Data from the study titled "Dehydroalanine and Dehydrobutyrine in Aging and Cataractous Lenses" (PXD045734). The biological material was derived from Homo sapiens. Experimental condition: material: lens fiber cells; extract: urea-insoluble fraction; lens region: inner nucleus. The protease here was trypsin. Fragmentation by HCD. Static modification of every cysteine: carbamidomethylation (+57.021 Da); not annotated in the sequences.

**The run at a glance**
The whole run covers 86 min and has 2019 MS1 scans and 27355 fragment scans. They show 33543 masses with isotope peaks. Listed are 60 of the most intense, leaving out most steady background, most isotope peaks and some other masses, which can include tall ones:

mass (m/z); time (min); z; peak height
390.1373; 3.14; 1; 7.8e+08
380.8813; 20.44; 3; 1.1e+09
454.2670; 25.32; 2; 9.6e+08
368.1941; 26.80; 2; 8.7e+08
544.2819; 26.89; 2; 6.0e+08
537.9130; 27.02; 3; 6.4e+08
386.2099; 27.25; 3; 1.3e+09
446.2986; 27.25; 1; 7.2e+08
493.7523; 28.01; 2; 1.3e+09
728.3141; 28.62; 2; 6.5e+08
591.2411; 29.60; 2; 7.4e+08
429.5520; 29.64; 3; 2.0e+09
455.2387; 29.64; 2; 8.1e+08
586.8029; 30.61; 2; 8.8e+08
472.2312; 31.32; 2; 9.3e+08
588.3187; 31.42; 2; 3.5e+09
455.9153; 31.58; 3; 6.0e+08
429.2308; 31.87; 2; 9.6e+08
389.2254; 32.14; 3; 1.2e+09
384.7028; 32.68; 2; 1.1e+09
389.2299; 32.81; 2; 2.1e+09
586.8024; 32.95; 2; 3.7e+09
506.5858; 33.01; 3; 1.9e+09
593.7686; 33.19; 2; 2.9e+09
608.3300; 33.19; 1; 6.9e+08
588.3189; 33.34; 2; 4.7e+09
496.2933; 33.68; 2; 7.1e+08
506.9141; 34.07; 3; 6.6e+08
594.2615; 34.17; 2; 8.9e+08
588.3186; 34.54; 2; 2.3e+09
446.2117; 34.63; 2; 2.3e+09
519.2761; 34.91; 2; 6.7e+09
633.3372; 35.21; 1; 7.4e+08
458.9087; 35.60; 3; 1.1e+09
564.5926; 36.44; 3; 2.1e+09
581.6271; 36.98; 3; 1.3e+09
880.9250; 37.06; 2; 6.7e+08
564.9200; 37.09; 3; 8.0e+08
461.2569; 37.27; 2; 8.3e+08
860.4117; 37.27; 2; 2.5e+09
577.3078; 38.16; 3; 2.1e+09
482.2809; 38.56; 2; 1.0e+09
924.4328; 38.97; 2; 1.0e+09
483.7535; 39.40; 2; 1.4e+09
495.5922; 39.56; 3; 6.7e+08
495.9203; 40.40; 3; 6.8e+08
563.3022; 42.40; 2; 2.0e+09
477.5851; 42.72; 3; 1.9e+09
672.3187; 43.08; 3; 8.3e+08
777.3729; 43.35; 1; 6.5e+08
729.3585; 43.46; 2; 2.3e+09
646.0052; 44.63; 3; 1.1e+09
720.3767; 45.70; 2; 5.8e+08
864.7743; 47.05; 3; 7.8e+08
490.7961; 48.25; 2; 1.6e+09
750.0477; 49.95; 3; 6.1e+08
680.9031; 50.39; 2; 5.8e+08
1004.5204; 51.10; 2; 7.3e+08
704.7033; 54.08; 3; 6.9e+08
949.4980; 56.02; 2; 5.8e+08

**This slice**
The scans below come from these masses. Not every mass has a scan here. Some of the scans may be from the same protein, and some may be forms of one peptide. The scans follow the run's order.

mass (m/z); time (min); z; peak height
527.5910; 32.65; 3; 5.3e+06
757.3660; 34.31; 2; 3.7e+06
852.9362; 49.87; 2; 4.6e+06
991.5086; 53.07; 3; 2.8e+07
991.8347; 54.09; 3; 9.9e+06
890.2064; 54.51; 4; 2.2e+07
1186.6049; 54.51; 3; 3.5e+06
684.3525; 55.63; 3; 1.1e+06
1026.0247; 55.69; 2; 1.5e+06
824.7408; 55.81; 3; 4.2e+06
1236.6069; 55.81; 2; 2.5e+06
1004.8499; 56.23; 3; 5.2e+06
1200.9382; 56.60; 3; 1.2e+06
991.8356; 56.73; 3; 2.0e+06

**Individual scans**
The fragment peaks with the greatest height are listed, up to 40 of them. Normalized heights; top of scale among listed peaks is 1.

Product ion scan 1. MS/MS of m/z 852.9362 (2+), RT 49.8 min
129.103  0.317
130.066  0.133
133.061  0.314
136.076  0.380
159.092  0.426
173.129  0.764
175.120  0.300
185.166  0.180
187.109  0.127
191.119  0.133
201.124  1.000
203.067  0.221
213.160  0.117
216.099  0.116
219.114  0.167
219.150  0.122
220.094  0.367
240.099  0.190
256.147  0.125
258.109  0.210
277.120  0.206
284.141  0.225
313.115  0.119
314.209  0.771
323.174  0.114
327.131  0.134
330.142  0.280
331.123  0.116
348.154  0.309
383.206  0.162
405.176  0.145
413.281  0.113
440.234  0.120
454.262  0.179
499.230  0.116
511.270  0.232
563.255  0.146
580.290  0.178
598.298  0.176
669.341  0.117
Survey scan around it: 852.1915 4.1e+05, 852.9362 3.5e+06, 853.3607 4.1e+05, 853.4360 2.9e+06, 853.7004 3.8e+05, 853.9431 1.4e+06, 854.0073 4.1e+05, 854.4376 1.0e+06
Candidate sequences:
- SIIVSAGPWVAFEQSN: high
Source protein: Beta-crystallin B1 (CRYBB1, P53674)
Peak identities:
133.061	y1 +N
220.094	y2 +S
348.154	y3 +Q
201.124	b2 +SI
314.209	b3 +I
413.281	b4 +V
203.067	y2-NH3
330.142	y3-H2O
331.123	y3-NH3
173.129	a2
185.166	int IV-CO
187.109	int VS
191.119	int AF-CO
213.160	int IV
216.099	int QS
219.114	int AF
240.099	int EQ-H2O
256.147	int PW-CO
258.109	int EQ
277.120	int FE
284.141	int PW
383.206	int PWV
405.176	int FEQ
440.234	int GPWV
159.092	Imm-W

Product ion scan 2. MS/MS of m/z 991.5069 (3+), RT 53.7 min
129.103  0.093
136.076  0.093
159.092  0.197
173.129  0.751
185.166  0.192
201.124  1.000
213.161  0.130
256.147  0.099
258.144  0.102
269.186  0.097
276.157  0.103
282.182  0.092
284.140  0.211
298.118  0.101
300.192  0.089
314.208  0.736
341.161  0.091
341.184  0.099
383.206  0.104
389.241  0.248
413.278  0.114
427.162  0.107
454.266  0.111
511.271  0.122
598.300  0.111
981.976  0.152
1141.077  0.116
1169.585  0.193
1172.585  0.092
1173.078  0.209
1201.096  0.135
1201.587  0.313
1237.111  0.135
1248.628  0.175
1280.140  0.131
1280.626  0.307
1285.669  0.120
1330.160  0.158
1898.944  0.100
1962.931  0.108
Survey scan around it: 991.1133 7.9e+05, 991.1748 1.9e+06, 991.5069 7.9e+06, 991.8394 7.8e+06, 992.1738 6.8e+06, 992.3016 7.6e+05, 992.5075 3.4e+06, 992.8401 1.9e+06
Compared with scan 1, the neutral mass is about 1267.64 Da heavier. Shared peaks include that scan's b2, b3 and b4.
Candidate sequences:
- SIIVSAGPWVAFEQSN(deam)FRGEM(ox)FILEK: low
- SIIVSAGPWVAFEQ(deam)SNFRGEM(ox)FILEK: very low
Source protein: Beta-crystallin B1 (CRYBB1, P53674)
Peak identities for the first candidate:
276.157	y2 +EK
389.241	y3 +L
1285.669	y10
1962.931	y16
981.976	y16^2
1173.078	y19^2 +PWV
1201.587	y20^2 +G
1237.111	y21^2 +A
1280.626	y22^2 +S
1330.160	y23^2 +V
201.124	b2 +SI
314.208	b3 +I
413.278	b4 +V
129.103	y1-H2O
258.144	y2-H2O
1898.944	y16-CH4SO
1141.077	y19-CH4SO^2
1169.585	y20-CH4SO^2
1248.628	y22-CH4SO^2
173.129	a2
185.166	int IV-CO
213.161	int IV
256.147	int PW-CO
282.182	int IVS-H2O
284.140	int PW
300.192	int IVS
341.161	int GPW
159.092	Imm-W

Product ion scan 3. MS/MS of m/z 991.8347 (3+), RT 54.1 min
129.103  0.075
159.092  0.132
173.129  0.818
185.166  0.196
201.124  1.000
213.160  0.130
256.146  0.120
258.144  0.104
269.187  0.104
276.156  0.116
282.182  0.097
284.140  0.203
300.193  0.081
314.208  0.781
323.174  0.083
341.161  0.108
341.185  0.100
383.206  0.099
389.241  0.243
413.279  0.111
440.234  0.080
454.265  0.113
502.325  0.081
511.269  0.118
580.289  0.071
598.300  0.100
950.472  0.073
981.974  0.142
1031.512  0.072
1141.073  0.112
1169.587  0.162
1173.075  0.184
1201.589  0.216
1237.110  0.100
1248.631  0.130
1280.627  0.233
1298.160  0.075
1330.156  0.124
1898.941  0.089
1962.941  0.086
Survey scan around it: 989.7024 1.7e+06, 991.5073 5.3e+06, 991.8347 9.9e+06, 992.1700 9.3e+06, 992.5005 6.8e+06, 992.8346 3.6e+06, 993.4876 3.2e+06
Candidate sequences:
- SIIVSAGPWVAFEQSN(deam)FRGEM(ox)FILEK with an M+1 precursor: moderate
- SIIVSAGPWVAFEQ(deam)SNFRGEM(ox)FILEK with an M+1 precursor: very low
Source protein: Beta-crystallin B1 (CRYBB1, P53674)
Peak identities for the first candidate:
276.156	y2 +EK
389.241	y3 +L
502.325	y4 +I
1962.941	y16
981.974	y16^2
1031.512	y17^2 +V
1173.075	y19^2 +PW
1201.589	y20^2 +G
1237.110	y21^2 +A
1280.627	y22^2 +S
1330.156	y23^2 +V
201.124	b2 +SI
314.208	b3 +I
413.279	b4 +V
129.103	y1-H2O
258.144	y2-H2O
1898.941	y16-CH4SO
1141.073	y19-CH4SO^2
1169.587	y20-CH4SO^2
1298.160	y23-CH4SO^2
173.129	a2
185.166	int IV-CO
213.160	int IV
256.146	int PW-CO
282.182	int IVS-H2O
284.140	int PW
300.193	int IVS
341.161	int GPW
440.234	int GPWV
159.092	Imm-W

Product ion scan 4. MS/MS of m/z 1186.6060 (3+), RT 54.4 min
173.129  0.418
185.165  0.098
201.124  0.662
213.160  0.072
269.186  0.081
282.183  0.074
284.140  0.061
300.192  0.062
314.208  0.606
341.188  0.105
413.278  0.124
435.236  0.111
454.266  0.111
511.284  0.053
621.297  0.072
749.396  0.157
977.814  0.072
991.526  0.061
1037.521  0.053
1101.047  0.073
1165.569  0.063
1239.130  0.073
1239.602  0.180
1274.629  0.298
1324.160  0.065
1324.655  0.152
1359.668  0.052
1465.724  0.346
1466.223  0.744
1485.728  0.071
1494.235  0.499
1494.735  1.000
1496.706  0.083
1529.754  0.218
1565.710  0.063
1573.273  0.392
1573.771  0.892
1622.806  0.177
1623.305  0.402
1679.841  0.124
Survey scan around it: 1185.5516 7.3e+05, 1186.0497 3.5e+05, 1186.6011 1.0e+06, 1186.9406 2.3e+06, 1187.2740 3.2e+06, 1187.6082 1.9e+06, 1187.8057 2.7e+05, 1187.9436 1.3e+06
Against scan 1, the neutral mass is about 1852.94 Da heavier. Shared peaks include that scan's b2, b3 and b4.
Candidate sequences:
- SIIVSAGPWVAFEQSNFRGEMFILEKGEYPR: high
Source protein: Beta-crystallin B1 (CRYBB1, P53674)
Peak identities:
435.236	y3 +YPR
621.297	y5 +GE
749.396	y6 +K
991.526	y8 +LE
1101.047	y18^2
1165.569	y19^2 +E
1274.629	y21^2 +AF
1324.160	y22^2 +V
1465.724	y24^2 +PW
1494.235	y25^2 +G
1529.754	y26^2 +A
1573.273	y27^2 +S
1622.806	y28^2 +V
201.124	b2 +SI
314.208	b3 +I
413.278	b4 +V
1494.735	y12-NH3
1485.728	y25-NH3^2
173.129	a2
185.165	int IV-CO
213.160	int IV
282.183	int IVS-H2O
284.140	int PW
300.192	int IVS
1324.655	y22^2 13C
1466.223	y24^2 13C
1573.771	y27^2 13C
1623.305	y28^2 13C

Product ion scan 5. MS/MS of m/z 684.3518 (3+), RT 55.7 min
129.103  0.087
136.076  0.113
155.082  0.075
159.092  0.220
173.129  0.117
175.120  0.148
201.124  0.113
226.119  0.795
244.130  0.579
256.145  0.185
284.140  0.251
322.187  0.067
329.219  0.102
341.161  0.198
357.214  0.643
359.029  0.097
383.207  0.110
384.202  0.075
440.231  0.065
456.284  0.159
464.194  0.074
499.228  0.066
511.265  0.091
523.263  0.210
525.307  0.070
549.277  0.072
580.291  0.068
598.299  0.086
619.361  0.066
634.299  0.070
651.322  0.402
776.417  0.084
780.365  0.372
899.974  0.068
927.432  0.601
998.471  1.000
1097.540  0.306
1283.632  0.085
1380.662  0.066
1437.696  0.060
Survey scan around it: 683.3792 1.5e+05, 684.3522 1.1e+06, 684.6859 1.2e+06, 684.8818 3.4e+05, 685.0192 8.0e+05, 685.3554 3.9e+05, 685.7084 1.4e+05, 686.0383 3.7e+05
Candidate sequences:
- (carb)-SIIVSAGPWVAFEQSNFR: high
Source protein: Beta-crystallin B1 (CRYBB1, P53674)
Peak identities:
175.120	y1 +R
322.187	y2 +F
523.263	y4 +SN
651.322	y5 +Q
780.365	y6 +E
927.432	y7 +F
998.471	y8 +A
1097.540	y9 +V
549.277	y9^2
1380.662	y11 +PW
1437.696	y12 +G
244.130	b2 +(carb)-SI
357.214	b3 +I
456.284	b4 +V
634.299	y5-NH3
226.119	b2-H2O
525.307	b5-H2O
329.219	a3
155.082	int GP
256.145	int PW-CO
284.140	int PW
341.161	int GPW
383.207	int PWV
440.231	int GPWV
159.092	Imm-W

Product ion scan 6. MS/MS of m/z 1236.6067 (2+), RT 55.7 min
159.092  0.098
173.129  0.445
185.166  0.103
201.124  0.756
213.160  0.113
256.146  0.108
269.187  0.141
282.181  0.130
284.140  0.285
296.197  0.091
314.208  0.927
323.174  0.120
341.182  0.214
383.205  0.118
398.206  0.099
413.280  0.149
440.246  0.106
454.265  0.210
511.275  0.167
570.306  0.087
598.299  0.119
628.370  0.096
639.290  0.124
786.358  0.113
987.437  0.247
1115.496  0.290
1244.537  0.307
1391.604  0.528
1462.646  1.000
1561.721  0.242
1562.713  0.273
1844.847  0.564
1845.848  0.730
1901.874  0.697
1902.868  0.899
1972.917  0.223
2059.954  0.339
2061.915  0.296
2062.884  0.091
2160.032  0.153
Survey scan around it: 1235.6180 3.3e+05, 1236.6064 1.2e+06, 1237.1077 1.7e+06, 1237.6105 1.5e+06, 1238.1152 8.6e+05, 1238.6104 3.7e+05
Relative to scan 1, this peptide measures about 767.34 Da heavier. Shared peaks include scan 1's b2, b3 and b4. Moved by the same mass: scan 1's y2 to 987.437 (y8 here), y3 to 1115.496 (y9 here).
Candidate sequences:
- SIIVSAGPWVAFEQSNFRGEMF: very high
Source protein: Beta-crystallin B1 (CRYBB1, P53674)
Peak identities:
639.290	y5
786.358	y6 +F
987.437	y8 +SN
1115.496	y9 +Q
1244.537	y10 +E
1391.604	y11 +F
1462.646	y12 +A
1561.721	y13 +V
1844.847	y15 +PW
1901.874	y16 +G
1972.917	y17 +A
2059.954	y18 +S
201.124	b2 +SI
314.208	b3 +I
413.280	b4 +V
628.370	b7 +SAG
296.197	b3-H2O
173.129	a2
185.166	int IV-CO
213.160	int IV
256.146	int PW-CO
284.140	int PW
159.092	Imm-W
1562.713	y13 13C
1845.848	y15 13C
1902.868	y16 13C

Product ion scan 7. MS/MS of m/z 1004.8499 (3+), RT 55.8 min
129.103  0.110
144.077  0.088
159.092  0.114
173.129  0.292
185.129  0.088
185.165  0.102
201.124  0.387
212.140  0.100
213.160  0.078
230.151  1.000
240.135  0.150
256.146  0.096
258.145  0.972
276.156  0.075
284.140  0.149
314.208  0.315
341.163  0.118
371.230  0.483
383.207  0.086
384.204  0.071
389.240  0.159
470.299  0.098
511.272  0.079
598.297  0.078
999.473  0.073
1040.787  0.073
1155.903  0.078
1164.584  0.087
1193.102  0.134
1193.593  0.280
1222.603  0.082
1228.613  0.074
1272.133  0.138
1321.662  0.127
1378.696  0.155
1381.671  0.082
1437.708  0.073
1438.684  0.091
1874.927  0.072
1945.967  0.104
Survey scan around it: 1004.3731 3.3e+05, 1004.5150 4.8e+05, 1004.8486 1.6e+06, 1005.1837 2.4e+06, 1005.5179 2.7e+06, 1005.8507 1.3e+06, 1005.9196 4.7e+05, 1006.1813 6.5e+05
Candidate sequences: not identified

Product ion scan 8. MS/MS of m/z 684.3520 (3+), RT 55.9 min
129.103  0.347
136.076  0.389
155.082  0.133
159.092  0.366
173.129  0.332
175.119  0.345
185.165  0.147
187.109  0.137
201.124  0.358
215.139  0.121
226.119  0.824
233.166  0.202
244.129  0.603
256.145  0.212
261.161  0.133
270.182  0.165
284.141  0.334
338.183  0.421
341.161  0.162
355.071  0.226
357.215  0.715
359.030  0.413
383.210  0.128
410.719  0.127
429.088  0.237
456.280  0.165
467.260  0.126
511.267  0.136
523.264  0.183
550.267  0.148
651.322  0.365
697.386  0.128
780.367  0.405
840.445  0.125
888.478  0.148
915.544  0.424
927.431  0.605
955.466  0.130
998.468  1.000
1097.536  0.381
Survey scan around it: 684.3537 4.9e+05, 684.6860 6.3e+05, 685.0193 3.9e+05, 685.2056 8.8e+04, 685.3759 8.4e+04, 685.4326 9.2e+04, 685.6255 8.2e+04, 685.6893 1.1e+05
The same precursor as scan 5 and at about the same time. Recurring here: scan 5's b4, y1, y4, y5, y6, y7, y8 and y9.
Candidate sequences:
- (carb)-SIIVSAGPWVAFEQSNFR: high
Source protein: Beta-crystallin B1 (CRYBB1, P53674)
Peak identities:
175.119	y1 +R
523.264	y4 +SNF
651.322	y5 +Q
780.367	y6 +E
927.431	y7 +F
998.468	y8 +A
1097.536	y9 +V
244.129	b2 +(carb)-SI
357.215	b3 +I
456.280	b4 +V
226.119	b2-H2O
155.082	int GP
187.109	int VS
256.145	int PW-CO
284.141	int PW
341.161	int GPW
383.210	int PWV
159.092	Imm-W

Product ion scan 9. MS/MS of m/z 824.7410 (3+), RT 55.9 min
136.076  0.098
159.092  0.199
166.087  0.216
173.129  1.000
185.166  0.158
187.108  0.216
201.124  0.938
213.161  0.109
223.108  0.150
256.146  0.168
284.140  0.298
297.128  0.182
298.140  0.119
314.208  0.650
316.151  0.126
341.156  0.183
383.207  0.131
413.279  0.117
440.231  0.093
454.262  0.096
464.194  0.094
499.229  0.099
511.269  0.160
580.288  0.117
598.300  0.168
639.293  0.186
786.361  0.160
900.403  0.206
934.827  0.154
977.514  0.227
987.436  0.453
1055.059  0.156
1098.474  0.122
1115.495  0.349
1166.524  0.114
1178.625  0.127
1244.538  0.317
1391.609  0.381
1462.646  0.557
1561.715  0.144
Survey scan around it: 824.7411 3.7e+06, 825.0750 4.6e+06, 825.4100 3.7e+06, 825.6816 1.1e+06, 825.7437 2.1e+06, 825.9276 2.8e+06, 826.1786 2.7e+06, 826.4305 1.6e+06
The same neutral mass as scan 6, at another charge and at about the same time. Shared peaks include scan 6's y5, y6, y8, y9, y10, y11, y12 and y13.
Candidate sequences:
- SIIVSAGPWVAFEQSNFRGEMF: very high
Source protein: Beta-crystallin B1 (CRYBB1, P53674)
Peak identities:
166.087	y1 +F
297.128	y2 +M
639.293	y5 +RGE
786.361	y6 +F
900.403	y7 +N
987.436	y8 +S
1115.495	y9 +Q
1244.538	y10 +E
1391.609	y11 +F
1462.646	y12 +A
1561.715	y13 +V
201.124	b2 +SI
314.208	b3 +I
413.279	b4 +V
1098.474	y9-NH3
173.129	a2
185.166	int IV-CO
187.108	int VS
213.161	int IV
256.146	int PW-CO
284.140	int PW
383.207	int PWV
440.231	int GPWV
159.092	Imm-W

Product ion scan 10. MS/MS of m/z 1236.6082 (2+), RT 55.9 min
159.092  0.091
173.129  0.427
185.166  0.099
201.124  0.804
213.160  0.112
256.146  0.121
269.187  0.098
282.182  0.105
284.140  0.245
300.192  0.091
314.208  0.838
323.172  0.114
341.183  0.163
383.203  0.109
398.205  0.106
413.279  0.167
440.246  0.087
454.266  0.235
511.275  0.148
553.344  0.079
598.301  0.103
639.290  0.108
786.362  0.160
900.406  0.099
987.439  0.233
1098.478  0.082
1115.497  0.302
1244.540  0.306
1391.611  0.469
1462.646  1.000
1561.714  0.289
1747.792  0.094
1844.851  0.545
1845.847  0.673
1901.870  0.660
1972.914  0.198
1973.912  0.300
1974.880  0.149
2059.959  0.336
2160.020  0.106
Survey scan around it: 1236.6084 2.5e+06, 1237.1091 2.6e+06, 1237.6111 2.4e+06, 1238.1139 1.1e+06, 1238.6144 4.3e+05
Same neutral mass as scan 9, in a different charge state and at about the same time. Shared peaks include that scan's y6, y7, y8, y9, y10, y11, y12 and y13.
Candidate sequences:
- SIIVSAGPWVAFEQSNFRGEMF: very high
Source protein: Beta-crystallin B1 (CRYBB1, P53674)
Peak identities:
639.290	y5
786.362	y6 +F
900.406	y7 +N
987.439	y8 +S
1115.497	y9 +Q
1244.540	y10 +E
1391.611	y11 +F
1462.646	y12 +A
1561.714	y13 +V
1747.792	y14 +W
1844.851	y15 +P
1901.870	y16 +G
1972.914	y17 +A
201.124	b2 +SI
314.208	b3 +I
413.279	b4 +V
1098.478	y9-NH3
173.129	a2
185.166	int IV-CO
213.160	int IV
256.146	int PW-CO
282.182	int IVS-H2O
284.140	int PW
300.192	int IVS
159.092	Imm-W
1845.847	y15 13C
1973.912	y17 13C

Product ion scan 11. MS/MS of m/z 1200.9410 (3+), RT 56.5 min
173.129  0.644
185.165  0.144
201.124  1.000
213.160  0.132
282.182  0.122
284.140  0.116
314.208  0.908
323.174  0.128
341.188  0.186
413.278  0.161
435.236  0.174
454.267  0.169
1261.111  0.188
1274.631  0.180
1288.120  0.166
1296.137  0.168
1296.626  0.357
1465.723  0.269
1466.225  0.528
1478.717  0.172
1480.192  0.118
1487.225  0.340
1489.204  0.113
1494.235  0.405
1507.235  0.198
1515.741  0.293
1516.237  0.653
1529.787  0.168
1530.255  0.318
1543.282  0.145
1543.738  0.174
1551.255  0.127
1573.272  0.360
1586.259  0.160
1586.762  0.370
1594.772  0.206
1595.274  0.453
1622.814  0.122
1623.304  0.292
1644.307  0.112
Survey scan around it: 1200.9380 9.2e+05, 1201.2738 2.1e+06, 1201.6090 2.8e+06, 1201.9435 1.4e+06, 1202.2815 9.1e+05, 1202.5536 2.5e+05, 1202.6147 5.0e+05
Candidate sequences: none found

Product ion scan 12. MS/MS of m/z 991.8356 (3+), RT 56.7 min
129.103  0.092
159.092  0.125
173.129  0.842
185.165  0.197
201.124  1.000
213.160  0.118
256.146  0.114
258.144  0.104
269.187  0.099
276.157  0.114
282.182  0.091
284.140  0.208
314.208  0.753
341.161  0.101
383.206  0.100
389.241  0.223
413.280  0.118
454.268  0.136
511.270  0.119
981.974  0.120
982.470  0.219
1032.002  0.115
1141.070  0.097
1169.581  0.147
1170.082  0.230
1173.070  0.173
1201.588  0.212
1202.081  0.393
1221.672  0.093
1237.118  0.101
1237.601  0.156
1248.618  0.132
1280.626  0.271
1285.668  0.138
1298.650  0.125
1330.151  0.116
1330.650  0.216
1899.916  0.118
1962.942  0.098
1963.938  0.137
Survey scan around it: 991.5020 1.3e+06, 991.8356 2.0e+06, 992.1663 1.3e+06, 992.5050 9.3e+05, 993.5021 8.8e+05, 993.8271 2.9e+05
Candidate sequences:
- SIIVSAGPWVAFEQSN(deam)FRGEM(ox)FILEK with an M+1 precursor: moderate
- SIIVSAGPWVAFEQ(deam)SNFRGEM(ox)FILEK with an M+1 precursor: very low
Source protein: Beta-crystallin B1 (CRYBB1, P53674)
Peak identities for the first candidate:
276.157	y2 +EK
389.241	y3 +L
1285.668	y10
1962.942	y16
981.974	y16^2
1173.070	y19^2 +PWV
1201.588	y20^2 +G
1237.118	y21^2 +A
1280.626	y22^2 +S
1330.151	y23^2 +V
201.124	b2 +SI
314.208	b3 +I
413.280	b4 +V
129.103	y1-H2O
258.144	y2-H2O
1221.672	y10-CH4SO
1141.070	y19-CH4SO^2
1169.581	y20-CH4SO^2
1248.618	y22-CH4SO^2
173.129	a2
185.165	int IV-CO
213.160	int IV
256.146	int PW-CO
284.140	int PW
341.161	int GPW
159.092	Imm-W
982.470	y16^2 13C
1170.082	y20-CH4SO^2 13C
1202.081	y20^2 13C
1330.650	y23^2 13C
1963.938	y16 13C

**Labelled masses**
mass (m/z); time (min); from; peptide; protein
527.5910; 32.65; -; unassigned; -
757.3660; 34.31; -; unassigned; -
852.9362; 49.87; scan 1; SIIVSAGPWVAFEQSN; CRYBB1
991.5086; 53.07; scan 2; SIIVSAGPWVAFEQSN(deam)FRGEM(ox)FILEK (site uncertain); CRYBB1
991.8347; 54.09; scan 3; SIIVSAGPWVAFEQSN(deam)FRGEM(ox)FILEK with an M+1 precursor (uncertain); CRYBB1
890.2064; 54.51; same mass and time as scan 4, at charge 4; SIIVSAGPWVAFEQSNFRGEMFILEKGEYPR; CRYBB1
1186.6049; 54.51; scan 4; SIIVSAGPWVAFEQSNFRGEMFILEKGEYPR; CRYBB1
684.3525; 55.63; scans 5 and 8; (carb)-SIIVSAGPWVAFEQSNFR; CRYBB1
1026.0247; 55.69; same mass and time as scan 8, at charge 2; (carb)-SIIVSAGPWVAFEQSNFR; CRYBB1
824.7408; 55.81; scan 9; SIIVSAGPWVAFEQSNFRGEMF; CRYBB1
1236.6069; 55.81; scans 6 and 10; SIIVSAGPWVAFEQSNFRGEMF; CRYBB1
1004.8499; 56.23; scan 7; unassigned; -
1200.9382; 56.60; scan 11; unassigned; -
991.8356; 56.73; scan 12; SIIVSAGPWVAFEQSN(deam)FRGEM(ox)FILEK with an M+1 precursor (uncertain); CRYBB1

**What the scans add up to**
- Scans 1, 2, 3, 4, 5, 6, 8, 9, 10 and 12: 5 peptides of Beta-crystallin B1 (CRYBB1, P53674). These scans cover residues 93-123 of its 252 residues.